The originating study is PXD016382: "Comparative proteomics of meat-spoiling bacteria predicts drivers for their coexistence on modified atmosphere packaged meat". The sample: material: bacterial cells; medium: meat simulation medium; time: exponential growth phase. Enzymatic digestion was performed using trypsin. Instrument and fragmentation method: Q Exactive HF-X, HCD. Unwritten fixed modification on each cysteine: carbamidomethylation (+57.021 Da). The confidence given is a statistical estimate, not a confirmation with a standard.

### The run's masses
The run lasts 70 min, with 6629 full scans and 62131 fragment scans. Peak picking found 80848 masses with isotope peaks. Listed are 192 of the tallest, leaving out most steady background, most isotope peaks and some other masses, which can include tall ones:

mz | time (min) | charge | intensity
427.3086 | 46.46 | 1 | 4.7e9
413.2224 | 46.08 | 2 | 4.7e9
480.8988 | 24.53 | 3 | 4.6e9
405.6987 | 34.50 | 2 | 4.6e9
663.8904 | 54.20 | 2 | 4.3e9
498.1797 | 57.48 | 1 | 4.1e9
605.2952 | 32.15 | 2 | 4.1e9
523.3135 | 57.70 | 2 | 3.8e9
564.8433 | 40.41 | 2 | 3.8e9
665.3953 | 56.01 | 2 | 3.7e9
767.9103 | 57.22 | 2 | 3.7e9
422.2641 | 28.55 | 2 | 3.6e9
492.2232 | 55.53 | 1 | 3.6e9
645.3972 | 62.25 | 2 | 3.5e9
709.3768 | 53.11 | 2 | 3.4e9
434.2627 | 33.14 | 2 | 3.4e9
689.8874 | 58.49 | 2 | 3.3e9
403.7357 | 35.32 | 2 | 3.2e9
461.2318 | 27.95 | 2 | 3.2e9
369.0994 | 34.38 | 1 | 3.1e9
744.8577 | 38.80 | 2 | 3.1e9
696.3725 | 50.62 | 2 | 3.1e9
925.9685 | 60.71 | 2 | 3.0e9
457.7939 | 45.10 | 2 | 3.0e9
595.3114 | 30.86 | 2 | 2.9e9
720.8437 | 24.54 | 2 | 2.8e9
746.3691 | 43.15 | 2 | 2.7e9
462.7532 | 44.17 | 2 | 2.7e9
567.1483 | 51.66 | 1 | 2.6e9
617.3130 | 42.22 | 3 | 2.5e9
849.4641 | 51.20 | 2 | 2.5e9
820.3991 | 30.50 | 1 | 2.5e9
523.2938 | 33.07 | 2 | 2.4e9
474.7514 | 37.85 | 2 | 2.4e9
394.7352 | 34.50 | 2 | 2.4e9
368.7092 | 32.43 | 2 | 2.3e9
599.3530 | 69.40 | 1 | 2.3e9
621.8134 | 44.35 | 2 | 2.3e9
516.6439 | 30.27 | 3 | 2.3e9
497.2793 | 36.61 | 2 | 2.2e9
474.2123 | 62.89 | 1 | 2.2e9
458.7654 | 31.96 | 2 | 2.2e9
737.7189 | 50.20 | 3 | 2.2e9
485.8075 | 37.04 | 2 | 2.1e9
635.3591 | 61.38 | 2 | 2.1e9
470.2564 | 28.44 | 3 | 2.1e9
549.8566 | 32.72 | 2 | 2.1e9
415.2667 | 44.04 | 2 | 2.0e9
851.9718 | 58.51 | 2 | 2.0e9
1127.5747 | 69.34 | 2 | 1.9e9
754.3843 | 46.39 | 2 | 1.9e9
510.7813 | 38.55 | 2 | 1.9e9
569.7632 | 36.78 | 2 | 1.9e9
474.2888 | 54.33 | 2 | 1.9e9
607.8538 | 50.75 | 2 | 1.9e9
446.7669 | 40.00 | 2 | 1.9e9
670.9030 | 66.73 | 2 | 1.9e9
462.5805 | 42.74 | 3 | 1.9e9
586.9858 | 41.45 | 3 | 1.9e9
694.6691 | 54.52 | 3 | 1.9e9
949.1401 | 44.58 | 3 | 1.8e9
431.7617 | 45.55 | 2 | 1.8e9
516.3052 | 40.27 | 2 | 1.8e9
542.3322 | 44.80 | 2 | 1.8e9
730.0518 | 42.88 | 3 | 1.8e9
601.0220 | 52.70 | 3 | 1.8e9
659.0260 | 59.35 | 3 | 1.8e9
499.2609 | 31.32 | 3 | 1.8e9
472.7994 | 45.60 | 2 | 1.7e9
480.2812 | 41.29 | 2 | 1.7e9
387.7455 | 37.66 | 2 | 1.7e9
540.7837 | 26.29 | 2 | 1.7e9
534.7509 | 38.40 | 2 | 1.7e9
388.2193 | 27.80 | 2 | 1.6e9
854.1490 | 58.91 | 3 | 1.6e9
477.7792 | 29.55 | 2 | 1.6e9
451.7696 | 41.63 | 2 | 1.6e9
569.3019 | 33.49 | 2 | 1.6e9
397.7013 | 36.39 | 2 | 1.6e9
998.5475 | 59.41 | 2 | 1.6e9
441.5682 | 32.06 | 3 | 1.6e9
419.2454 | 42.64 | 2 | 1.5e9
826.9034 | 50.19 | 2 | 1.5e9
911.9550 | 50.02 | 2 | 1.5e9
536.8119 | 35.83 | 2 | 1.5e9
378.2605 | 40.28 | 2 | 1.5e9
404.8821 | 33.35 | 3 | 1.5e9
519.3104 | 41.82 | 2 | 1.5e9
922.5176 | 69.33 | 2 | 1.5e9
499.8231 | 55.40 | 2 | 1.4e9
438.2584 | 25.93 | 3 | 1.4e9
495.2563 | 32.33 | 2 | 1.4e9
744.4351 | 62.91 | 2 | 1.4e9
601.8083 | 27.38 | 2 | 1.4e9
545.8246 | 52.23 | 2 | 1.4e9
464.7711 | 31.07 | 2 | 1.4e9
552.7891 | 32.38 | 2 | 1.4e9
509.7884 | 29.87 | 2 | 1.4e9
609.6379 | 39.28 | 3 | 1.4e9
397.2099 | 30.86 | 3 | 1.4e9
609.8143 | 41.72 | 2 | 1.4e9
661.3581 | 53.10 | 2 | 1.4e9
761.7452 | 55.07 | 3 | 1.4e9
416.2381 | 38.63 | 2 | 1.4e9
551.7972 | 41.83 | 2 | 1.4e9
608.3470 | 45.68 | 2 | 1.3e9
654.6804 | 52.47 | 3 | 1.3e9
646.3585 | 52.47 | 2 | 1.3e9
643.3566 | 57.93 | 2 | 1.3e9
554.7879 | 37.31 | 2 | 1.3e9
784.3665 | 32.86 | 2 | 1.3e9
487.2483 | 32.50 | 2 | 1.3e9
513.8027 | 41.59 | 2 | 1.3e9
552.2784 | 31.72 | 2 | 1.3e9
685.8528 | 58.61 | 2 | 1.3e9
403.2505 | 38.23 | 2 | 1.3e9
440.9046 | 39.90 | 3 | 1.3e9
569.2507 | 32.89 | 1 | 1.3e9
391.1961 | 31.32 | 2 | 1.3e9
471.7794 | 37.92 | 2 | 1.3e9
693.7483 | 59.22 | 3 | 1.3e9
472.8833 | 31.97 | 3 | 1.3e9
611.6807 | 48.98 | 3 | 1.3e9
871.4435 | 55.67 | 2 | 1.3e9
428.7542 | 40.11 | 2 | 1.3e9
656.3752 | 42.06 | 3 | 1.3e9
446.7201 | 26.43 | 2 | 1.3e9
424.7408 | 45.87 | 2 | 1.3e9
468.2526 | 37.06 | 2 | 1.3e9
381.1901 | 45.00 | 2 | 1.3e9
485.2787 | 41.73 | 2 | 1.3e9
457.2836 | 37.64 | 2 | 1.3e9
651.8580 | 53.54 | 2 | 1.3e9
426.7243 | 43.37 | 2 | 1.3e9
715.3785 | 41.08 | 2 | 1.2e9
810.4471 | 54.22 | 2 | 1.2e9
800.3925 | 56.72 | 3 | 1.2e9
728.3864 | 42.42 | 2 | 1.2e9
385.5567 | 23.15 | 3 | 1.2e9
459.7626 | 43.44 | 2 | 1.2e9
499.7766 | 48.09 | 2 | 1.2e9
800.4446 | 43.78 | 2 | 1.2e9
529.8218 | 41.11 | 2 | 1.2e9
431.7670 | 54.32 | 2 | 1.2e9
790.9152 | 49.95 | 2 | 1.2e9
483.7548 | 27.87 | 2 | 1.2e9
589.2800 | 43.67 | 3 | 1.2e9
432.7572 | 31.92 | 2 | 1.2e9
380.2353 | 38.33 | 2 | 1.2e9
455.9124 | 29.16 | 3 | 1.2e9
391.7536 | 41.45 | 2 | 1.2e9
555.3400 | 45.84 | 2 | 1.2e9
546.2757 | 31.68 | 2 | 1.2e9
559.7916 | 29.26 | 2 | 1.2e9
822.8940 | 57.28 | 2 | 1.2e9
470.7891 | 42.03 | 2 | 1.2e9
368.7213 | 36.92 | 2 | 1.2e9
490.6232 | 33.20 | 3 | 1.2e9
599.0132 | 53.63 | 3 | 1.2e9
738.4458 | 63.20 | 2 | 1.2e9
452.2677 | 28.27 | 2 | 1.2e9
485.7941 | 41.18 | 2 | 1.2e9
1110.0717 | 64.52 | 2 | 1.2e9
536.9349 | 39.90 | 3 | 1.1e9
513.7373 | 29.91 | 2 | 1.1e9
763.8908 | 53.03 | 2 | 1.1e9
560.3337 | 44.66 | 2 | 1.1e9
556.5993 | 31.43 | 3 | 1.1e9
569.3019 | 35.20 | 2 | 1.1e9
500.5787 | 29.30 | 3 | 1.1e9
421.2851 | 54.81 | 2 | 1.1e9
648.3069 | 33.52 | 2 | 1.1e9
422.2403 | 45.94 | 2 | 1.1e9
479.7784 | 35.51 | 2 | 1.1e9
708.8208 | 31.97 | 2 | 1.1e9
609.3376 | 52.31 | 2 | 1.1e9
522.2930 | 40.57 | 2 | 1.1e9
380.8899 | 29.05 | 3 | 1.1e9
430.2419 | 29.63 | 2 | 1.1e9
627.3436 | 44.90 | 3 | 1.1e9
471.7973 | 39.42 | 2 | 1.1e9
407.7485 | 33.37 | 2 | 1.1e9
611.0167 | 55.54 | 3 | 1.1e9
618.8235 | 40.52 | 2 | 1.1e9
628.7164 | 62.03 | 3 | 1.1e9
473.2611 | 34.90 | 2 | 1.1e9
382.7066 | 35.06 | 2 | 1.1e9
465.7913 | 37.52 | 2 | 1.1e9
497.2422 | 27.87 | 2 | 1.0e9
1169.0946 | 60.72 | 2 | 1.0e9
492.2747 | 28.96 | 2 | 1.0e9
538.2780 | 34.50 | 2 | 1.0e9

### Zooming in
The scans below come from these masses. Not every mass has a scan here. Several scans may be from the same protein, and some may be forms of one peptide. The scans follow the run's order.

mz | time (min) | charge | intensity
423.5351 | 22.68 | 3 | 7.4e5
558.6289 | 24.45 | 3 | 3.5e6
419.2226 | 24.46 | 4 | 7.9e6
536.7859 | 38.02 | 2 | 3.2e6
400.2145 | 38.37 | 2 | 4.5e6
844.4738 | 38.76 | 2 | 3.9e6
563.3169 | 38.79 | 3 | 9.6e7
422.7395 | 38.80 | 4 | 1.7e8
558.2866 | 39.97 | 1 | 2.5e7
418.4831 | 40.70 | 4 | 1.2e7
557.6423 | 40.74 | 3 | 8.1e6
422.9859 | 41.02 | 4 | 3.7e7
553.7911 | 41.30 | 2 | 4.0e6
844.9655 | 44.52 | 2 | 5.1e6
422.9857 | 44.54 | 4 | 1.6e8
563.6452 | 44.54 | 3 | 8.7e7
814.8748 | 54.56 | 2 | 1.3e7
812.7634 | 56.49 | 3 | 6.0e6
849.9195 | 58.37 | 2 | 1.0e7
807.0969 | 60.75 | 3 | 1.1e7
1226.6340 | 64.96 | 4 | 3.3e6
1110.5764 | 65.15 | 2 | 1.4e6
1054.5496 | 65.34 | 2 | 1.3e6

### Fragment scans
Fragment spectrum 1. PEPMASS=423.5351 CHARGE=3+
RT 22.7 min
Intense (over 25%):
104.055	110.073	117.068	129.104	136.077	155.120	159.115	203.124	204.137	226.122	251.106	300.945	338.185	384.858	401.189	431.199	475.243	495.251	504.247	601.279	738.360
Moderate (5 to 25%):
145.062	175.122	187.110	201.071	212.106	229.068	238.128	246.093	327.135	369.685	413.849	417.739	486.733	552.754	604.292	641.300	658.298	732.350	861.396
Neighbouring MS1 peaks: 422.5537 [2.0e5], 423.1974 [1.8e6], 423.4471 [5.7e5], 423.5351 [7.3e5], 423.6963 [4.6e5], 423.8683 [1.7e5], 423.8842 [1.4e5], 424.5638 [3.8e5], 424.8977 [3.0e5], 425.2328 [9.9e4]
Rank 1: DYKEQEHYR picked at isotope +1
Estimated confidence: secure
Not ruled out: none
Source protein: GNAT family N-acetyltransferase (RAK27_07090, A0AAW9JY39)
Annotated peaks: 175.122 y1 +R | 338.185 y2 +Y | 475.243 y3 +H | 238.128 y3^2 | 604.292 y4 +E | 732.350 y5 +Q | 861.396 y6 +E | 431.199 y6^2 | 495.251 y7^2 +K | 384.858 y8^3 +Y | 486.733 y7-17^2 | 251.106 a2 | 110.073 imm H | 136.077 imm Y

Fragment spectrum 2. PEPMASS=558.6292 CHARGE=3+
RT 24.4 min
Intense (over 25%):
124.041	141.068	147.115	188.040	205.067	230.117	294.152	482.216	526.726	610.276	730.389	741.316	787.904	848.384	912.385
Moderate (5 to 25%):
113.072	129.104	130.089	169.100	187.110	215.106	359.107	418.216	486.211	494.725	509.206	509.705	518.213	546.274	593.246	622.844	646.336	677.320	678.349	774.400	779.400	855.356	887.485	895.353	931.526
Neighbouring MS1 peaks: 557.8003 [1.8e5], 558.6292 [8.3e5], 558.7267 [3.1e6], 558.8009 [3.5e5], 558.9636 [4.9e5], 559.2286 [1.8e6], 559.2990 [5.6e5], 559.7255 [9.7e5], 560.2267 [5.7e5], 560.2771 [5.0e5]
Rank 1: VDSQNQAHHQLIQR
Estimated confidence: probable
Not ruled out: none
Source protein: GNAT family N-acetyltransferase (RAK27_07090, A0AAW9JY39)
Annotated peaks: 931.526 y7 | 622.844 y10^2 +NQA | 730.389 y12^2 +SQ | 787.904 y13^2 +D | 215.106 b2 +VD | 187.110 a2
Likely co-fragmented peptide: GM(ox)GNMQGMM(ox)K (2+, m/z 558.73): 147.115 y1 | 205.067 b2 | 294.152 y2 | 482.216 y4 | 610.276 y5 | 741.316 y6 | 912.385 y8

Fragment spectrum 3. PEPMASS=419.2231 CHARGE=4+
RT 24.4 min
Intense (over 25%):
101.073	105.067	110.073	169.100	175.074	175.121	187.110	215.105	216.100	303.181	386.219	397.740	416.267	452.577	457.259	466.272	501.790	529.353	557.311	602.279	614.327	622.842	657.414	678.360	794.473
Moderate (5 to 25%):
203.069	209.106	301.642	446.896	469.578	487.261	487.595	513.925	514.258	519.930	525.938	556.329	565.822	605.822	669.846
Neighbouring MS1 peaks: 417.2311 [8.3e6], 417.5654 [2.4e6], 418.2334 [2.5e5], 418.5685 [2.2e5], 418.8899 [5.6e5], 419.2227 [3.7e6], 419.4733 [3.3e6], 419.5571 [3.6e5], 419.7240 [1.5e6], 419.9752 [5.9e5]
Rank 1: VDSQNQAHHQLIQR
Estimated confidence: secure
Not ruled out: none
Source protein: GNAT family N-acetyltransferase (RAK27_07090, A0AAW9JY39)
Annotated peaks: 175.121 y1 +R | 303.181 y2 +Q | 416.267 y3 +I | 529.353 y4 +L | 657.414 y5 +Q | 794.473 y6 +H | 397.740 y6^2 | 466.272 y7^2 +H | 501.790 y8^2 +A | 565.822 y9^2 +Q | 622.842 y10^2 +N | 487.261 y12^3 +SQ | 215.105 b2 +VD | 557.311 y9-17^2 | 614.327 y10-17^2 | 678.360 y11-17^2 | 187.110 a2 | 175.074 internal DS-28 | 203.069 internal DS | 209.106 internal AH | 216.100 internal SQ | 101.073 imm Q | 110.073 imm H | 487.595 y12^3 isotope
Likely co-fragmented peptide: RPGSM(ox)GPVAPNR (3+, m/z 418.89): 386.219 y3 | 457.259 y4 | 556.329 y5 | 602.279 b6

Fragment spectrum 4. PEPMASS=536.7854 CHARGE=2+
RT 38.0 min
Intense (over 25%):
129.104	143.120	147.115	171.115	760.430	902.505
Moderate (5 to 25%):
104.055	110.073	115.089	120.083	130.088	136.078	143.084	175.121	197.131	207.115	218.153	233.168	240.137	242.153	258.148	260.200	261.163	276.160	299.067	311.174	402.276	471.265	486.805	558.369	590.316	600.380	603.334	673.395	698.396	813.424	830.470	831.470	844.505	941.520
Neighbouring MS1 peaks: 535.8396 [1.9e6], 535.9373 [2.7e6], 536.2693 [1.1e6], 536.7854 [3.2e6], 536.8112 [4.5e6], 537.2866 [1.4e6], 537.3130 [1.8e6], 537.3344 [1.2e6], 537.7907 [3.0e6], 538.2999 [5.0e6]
Rank 1: MKDYQFIK
Estimated confidence: secure
Not ruled out: none
Source protein: GNAT family N-acetyltransferase (RAK27_07090, A0AAW9JY39)
Annotated peaks: 147.115 y1 +K | 260.200 y2 +I | 698.396 y5 +YQF | 813.424 y6 +D | 941.520 y7 +K | 471.265 y7^2 | 129.104 y1-18 | 130.088 y1-17 | 104.055 imm M | 120.083 imm F | 136.078 imm Y
Likely co-fragmented peptide: GIAASDGVAIAK (2+, m/z 536.81): 171.115 b2 | 218.153 y2 | 242.153 b3 | 402.276 y4 | 558.369 y6 | 673.395 y7 | 760.430 y8 | 831.470 y9 | 902.505 y10

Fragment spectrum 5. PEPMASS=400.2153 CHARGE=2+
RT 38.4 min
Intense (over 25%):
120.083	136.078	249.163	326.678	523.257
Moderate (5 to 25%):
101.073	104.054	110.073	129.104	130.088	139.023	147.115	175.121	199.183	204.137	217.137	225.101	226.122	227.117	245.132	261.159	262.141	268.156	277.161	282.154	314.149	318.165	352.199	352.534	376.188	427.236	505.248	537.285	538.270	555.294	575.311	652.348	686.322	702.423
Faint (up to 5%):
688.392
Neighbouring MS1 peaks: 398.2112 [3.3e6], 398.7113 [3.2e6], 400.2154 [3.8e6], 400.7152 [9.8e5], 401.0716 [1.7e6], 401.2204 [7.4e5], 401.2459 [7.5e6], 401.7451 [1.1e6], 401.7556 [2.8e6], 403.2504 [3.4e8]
Rank 1: FPQISHA
Estimated confidence: secure
Not ruled out: none
Source protein: GNAT family N-acetyltransferase (RAK27_07090, A0AAW9JY39)
Annotated peaks: 227.117 y2 +HA | 314.149 y3 +S | 427.236 y4 +I | 555.294 y5 +Q | 652.348 y6 +P | 326.678 y6^2 | 245.132 b2 +FP | 537.285 y5-18 | 538.270 y5-17 | 318.165 y6-17^2 | 217.137 a2 | 225.101 internal SH | 226.122 internal PQ | 101.073 imm Q | 110.073 imm H | 120.083 imm F

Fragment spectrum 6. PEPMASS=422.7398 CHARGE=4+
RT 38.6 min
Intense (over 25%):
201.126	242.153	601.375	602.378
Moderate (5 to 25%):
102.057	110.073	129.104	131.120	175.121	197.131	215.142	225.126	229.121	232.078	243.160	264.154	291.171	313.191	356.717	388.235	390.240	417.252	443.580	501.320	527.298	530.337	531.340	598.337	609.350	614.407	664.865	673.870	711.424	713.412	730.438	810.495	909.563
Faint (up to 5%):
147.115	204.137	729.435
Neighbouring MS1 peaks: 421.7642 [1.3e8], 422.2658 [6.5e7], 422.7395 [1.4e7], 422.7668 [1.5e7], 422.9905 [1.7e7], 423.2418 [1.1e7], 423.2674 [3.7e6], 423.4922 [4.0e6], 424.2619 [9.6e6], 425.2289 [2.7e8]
Rank 1: VELENGHVVLAHVSGK
Estimated confidence: secure
Not ruled out: none
Source protein: Translation initiation factor IF-1 (infA, A0AAW9JV59)
Annotated peaks: 147.115 y1 +K | 204.137 y2 +G | 291.171 y3 +S | 390.240 y4 +V | 527.298 y5 +H | 264.154 y5^2 | 598.337 y6 +A | 711.424 y7 +L | 810.495 y8 +V | 909.563 y9 +V | 609.350 y12^2 +NGH | 673.870 y13^2 +E | 229.121 b2 +VE | 129.104 y1-18 | 664.865 y13-18^2 | 201.126 a2 | 102.057 imm E | 110.073 imm H

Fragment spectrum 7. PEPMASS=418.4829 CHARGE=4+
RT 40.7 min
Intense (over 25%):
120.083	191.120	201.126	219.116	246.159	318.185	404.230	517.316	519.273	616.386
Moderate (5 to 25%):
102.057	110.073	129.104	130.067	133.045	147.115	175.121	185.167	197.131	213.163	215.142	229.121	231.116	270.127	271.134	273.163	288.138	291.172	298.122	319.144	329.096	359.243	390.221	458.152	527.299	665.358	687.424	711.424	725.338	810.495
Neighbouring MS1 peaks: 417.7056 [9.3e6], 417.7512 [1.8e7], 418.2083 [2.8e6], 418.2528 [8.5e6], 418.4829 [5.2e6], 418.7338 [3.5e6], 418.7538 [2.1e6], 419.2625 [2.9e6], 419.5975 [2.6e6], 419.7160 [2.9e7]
Rank 1: VELEN(-nh3)GHVVLAHVSGK
Estimated confidence: outside chance
Not ruled out: none
Source protein: Translation initiation factor IF-1 (infA, A0AAW9JV59), if the peptide is right
Annotated peaks: 147.115 y1 +K | 291.172 y3 +SG | 527.299 y5 +HV | 711.424 y7 +LA | 810.495 y8 +V | 665.358 y13^2 | 229.121 b2 +VE | 129.104 y1-18 | 201.126 a2 | 102.057 imm E | 110.073 imm H

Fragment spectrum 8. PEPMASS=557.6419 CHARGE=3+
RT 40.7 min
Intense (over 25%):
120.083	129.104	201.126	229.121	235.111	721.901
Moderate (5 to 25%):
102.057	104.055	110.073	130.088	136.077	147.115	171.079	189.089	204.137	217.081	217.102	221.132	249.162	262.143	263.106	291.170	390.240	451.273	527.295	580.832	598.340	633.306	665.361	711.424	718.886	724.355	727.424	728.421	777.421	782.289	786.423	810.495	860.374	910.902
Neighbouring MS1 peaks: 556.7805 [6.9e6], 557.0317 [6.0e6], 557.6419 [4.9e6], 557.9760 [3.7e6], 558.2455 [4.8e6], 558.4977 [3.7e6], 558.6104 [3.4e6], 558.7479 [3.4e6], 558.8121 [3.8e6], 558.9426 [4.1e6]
Relative to scan 6, this peptide measures about 17.03 Da lighter. Recurring here: scan 6's y1, y2, y3, y4, y5, y6, y7 and y8. Moved by the same mass, divided by the ion's charge: that scan's y13^2 to 665.361.
Rank 1: VELEN(-nh3)GHVVLAHVSGK
Estimated confidence: favoured
Not ruled out: none
Source protein: Translation initiation factor IF-1 (infA, A0AAW9JV59), if the peptide is right
Annotated peaks: 147.115 y1 +K | 204.137 y2 +G | 291.170 y3 +S | 390.240 y4 +V | 527.295 y5 +H | 598.340 y6 +A | 711.424 y7 +L | 810.495 y8 +V | 665.361 y13^2 | 721.901 y14^2 +L | 786.423 y15^2 +E | 229.121 b2 +VE | 129.104 y1-18 | 130.088 y1-17 | 777.421 y15-18^2 | 201.126 a2 | 102.057 imm E | 110.073 imm H

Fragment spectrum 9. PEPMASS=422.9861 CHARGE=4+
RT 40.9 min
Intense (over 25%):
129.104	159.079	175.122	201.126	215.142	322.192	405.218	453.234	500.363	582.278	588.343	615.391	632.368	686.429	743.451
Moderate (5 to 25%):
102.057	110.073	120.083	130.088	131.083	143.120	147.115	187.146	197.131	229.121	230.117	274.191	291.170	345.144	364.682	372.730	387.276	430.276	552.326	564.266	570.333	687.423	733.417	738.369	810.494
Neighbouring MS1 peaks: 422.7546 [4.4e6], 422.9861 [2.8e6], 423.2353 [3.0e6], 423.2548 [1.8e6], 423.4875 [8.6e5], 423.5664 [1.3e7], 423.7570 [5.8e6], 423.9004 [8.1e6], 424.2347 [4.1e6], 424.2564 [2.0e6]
Relative to scan 6, this peptide measures about 0.99 Da heavier. Recurring here: that scan's b2, y1, y3 and y8.
Rank 1: VELEN(deam)GHVVLAHVSGK
Estimated confidence: favoured
Not ruled out: none
Source protein: Translation initiation factor IF-1 (infA, A0AAW9JV59), if the peptide is right
Annotated peaks: 147.115 y1 +K | 291.170 y3 +SG | 810.494 y8 | 552.326 y11^2 +GHV | 229.121 b2 +VE | 129.104 y1-18 | 130.088 y1-17 | 201.126 a2 | 102.057 imm E | 110.073 imm H

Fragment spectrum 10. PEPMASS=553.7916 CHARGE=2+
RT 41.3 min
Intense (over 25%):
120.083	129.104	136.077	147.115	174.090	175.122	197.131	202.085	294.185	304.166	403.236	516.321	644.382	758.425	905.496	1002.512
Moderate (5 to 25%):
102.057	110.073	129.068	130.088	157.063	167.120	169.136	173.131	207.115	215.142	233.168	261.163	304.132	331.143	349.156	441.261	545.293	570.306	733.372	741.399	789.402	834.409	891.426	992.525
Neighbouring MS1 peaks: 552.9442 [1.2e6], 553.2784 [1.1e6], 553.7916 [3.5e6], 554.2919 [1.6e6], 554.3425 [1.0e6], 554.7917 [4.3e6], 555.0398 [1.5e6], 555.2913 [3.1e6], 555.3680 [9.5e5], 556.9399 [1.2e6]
Rank 1: NSFNQLVER
Estimated confidence: secure
Not ruled out: none
Source protein: GNAT family N-acetyltransferase (RAK27_07090, A0AAW9JY39)
Annotated peaks: 175.122 y1 +R | 304.166 y2 +E | 403.236 y3 +V | 516.321 y4 +L | 644.382 y5 +Q | 758.425 y6 +N | 905.496 y7 +F | 992.525 y8 +S | 202.085 b2 +NS | 349.156 b3 +F | 741.399 y6-17 | 331.143 b3-18 | 174.090 a2 | 102.057 imm E | 120.083 imm F

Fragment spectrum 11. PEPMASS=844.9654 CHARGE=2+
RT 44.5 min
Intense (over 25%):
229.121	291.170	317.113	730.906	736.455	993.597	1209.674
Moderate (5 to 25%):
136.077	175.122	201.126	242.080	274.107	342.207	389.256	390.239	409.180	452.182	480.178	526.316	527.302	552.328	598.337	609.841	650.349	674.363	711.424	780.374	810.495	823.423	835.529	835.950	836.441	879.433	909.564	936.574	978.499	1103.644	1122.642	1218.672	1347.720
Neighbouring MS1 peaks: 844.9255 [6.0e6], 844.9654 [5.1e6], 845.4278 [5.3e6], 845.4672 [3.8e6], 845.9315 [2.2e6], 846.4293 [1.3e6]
Compared with scan 6, this peptide measures about 0.99 Da heavier. The peaks in common include that scan's b2, y3, y4, y5, y6, y7, y8 and y9. Moved by the same mass, divided by the ion's charge: that scan's y12^2 to 609.841, y13^2 to 674.363.
Rank 1: VELEN(deam)GHVVLAHVSGK
Estimated confidence: secure
Not ruled out: none
Source protein: Translation initiation factor IF-1 (infA, A0AAW9JV59)
Annotated peaks: 291.170 y3 +SGK | 390.239 y4 +V | 527.302 y5 +H | 598.337 y6 +A | 711.424 y7 +L | 810.495 y8 +V | 909.564 y9 +V | 1103.644 y11 +GH | 552.328 y11^2 | 1218.672 y12 +N(deam) | 609.841 y12^2 | 1347.720 y13 +E | 674.363 y13^2 | 730.906 y14^2 +L | 229.121 b2 +VE | 342.207 b3 +L | 879.433 b8 | 978.499 b9 +V | 650.349 b12^2 +LAH | 201.126 a2 | 835.950 precursor-18^2 | 836.441 precursor-17^2

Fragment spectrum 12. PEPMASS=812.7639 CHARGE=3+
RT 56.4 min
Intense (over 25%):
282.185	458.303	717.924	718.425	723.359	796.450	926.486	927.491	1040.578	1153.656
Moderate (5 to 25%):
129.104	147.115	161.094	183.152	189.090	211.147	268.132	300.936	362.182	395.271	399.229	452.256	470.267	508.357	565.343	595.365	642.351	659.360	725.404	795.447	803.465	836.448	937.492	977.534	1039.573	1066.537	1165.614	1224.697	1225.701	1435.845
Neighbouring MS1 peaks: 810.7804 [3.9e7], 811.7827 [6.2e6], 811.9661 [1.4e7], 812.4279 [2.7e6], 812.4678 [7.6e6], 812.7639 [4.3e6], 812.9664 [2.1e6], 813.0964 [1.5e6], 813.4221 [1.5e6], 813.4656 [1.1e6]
Rank 1: AKDDVIEIEGTVVETLPNAM(ox)FK picked at isotope +1
Estimated confidence: probable
Not ruled out: none
Source protein: Translation initiation factor IF-1 (infA, A0AAW9JV59)
Annotated peaks: 147.115 y1 +K | 723.359 y6 | 362.182 y6^2 | 836.448 y7 +L | 937.492 y8 +T | 1066.537 y9 +E | 1165.614 y10 +V | 642.351 b6 | 129.104 y1-18 | 659.360 y6-64

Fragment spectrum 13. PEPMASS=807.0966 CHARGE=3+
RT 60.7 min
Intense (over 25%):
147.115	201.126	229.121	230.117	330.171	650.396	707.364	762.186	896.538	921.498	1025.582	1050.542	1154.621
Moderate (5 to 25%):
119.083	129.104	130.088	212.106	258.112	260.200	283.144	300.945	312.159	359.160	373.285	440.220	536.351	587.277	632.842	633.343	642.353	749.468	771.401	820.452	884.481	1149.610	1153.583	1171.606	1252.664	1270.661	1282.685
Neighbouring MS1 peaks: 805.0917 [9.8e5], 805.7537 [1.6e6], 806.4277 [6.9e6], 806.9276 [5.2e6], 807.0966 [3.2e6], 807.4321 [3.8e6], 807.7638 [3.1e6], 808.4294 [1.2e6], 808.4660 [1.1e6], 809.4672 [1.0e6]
Rank 1: AKDDVIEIEGTVVETLPNAMFK
Estimated confidence: probable
Not ruled out: none
Source protein: Translation initiation factor IF-1 (infA, A0AAW9JV59)
Annotated peaks: 147.115 y1 +K | 707.364 y6 | 820.452 y7 +L | 921.498 y8 +T | 1050.542 y9 +E | 1149.610 y10 +V | 642.353 b6 | 771.401 b7 +E | 884.481 b8 +I | 1171.606 b11 +EGT | 1270.661 b12 +V | 129.104 y1-18 | 130.088 y1-17 | 1153.583 b11-18 | 1252.664 b12-18 | 283.144 internal PNA | 359.160 internal KDD
Likely co-fragmented peptide: DLTQEEFVNYLIK (2+, m/z 806.43): 229.121 b2 | 260.200 y2 | 330.171 b3 | 373.285 y3 | 536.351 y4 | 587.277 b5 | 650.396 y5 | 749.468 y6 | 896.538 y7 | 1025.582 y8 | 1154.621 y9 | 1282.685 y10

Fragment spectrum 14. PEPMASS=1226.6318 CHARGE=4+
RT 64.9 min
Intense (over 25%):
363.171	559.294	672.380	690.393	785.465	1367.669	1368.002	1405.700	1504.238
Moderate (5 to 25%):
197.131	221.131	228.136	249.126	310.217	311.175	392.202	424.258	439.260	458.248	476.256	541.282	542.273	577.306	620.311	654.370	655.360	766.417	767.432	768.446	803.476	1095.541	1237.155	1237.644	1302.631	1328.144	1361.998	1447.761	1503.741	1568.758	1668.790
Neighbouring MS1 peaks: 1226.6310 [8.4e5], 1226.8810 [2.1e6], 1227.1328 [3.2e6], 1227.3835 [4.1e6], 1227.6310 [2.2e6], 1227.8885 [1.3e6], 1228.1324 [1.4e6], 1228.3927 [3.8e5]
Rank 1: none found

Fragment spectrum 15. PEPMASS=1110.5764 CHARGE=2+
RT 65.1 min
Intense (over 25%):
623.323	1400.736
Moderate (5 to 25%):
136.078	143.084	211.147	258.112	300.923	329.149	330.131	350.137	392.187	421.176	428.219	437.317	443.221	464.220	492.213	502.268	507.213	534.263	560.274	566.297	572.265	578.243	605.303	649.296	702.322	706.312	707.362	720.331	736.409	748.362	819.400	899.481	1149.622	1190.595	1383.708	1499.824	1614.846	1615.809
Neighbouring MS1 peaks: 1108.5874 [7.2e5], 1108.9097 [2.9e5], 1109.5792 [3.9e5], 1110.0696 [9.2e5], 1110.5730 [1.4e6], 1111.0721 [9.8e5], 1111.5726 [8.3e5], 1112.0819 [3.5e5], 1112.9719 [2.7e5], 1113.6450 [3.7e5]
Rank 1: AAADYLDVPLYQYLGGFNTK picked at isotope +1
Estimated confidence: probable
Not ruled out: none
Source protein: Enolase (eno, A0AAW9JYH5)
Annotated peaks: 566.297 y5 | 623.323 y6 +G | 736.409 y7 +L | 899.481 y8 +Y | 1190.595 y10 +YQ | 1400.736 y12 +PL | 1499.824 y13 +V | 1614.846 y14 +D | 143.084 b2 +AA | 329.149 b4 +AD | 492.213 b5 +Y | 605.303 b6 +L | 720.331 b7 +D | 819.400 b8 +V | 1383.708 y12-17 | 702.322 b7-18 | 464.220 a5 | 211.147 internal PL | 258.112 internal AAD | 350.137 internal ADY | 392.187 internal DYL | 421.176 internal AADY | 507.213 internal DYLD | 136.078 imm Y

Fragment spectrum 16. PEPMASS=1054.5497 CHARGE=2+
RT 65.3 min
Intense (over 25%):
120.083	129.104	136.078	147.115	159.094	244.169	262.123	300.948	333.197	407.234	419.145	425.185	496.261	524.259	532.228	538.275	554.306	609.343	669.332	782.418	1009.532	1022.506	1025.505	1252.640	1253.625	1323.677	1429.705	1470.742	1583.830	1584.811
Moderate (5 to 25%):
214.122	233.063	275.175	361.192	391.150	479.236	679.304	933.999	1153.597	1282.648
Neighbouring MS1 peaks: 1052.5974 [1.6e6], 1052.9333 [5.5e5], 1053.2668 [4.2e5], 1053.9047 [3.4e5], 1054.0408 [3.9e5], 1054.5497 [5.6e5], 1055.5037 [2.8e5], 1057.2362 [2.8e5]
Rank 1: VGGFYLFANEQVLDFYPK picked at isotope +1
Estimated confidence: secure
Not ruled out: none
Source protein: GNAT family N-acetyltransferase (RAK27_07090, A0AAW9JY39)
Annotated peaks: 147.115 y1 +K | 244.169 y2 +P | 407.234 y3 +Y | 554.306 y4 +F | 669.332 y5 +D | 782.418 y6 +L | 1252.640 y10 | 1323.677 y11 +A | 1470.742 y12 +F | 1583.830 y13 +L | 214.122 b3 +VGG | 361.192 b4 +F | 524.259 b5 +Y | 129.104 a2 | 333.197 a4 | 496.261 a5 | 262.123 internal GGF | 425.185 internal GGFY | 120.083 imm F | 136.078 imm Y

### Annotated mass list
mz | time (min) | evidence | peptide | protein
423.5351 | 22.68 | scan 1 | DYKEQEHYR picked at isotope +1 | GNAT family N-acetyltransferase (A0AAW9JY39)
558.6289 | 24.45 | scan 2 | VDSQNQAHHQLIQR | GNAT family N-acetyltransferase (A0AAW9JY39)
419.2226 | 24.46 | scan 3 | VDSQNQAHHQLIQR | GNAT family N-acetyltransferase (A0AAW9JY39)
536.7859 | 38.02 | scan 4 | MKDYQFIK | GNAT family N-acetyltransferase (A0AAW9JY39)
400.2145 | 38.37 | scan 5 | FPQISHA | GNAT family N-acetyltransferase (A0AAW9JY39)
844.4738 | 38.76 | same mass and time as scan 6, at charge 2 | VELENGHVVLAHVSGK | infA
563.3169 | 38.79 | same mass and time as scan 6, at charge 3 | VELENGHVVLAHVSGK | infA
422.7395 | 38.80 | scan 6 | VELENGHVVLAHVSGK | infA
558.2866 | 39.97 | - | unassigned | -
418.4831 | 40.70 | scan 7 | VELEN(-nh3)GHVVLAHVSGK (only a guess) | infA, if the peptide is right
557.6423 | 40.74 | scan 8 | VELEN(-nh3)GHVVLAHVSGK (uncertain) | infA, if the peptide is right
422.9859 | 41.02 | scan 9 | VELEN(deam)GHVVLAHVSGK (uncertain) | infA, if the peptide is right
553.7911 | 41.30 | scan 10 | NSFNQLVER | GNAT family N-acetyltransferase (A0AAW9JY39)
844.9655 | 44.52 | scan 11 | VELEN(deam)GHVVLAHVSGK | infA
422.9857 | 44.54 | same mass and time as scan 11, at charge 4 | VELEN(deam)GHVVLAHVSGK | infA
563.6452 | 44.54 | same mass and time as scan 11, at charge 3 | VELEN(deam)GHVVLAHVSGK | infA
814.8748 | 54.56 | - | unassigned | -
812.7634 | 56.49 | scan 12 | AKDDVIEIEGTVVETLPNAM(ox)FK picked at isotope +1 | infA
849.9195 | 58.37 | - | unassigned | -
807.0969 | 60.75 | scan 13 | AKDDVIEIEGTVVETLPNAMFK | infA
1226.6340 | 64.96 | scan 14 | unassigned | -
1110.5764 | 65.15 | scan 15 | AAADYLDVPLYQYLGGFNTK picked at isotope +1 | eno
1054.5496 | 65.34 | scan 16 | VGGFYLFANEQVLDFYPK picked at isotope +1 | GNAT family N-acetyltransferase (A0AAW9JY39)

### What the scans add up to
- Scans 1, 2, 3, 4, 5, 10 and 16: 6 peptides of GNAT family N-acetyltransferase (RAK27_07090, A0AAW9JY39). These scans cover residues 1-26, 109-126, 155-168 and 290-296 of its 296 residues.
- Scans 6, 11, 12 and 13: 2 peptides of Translation initiation factor IF-1 (infA, A0AAW9JV59). These scans cover residues 2-39 of its 72 residues. Scans 7, 8 and 9 may belong here too.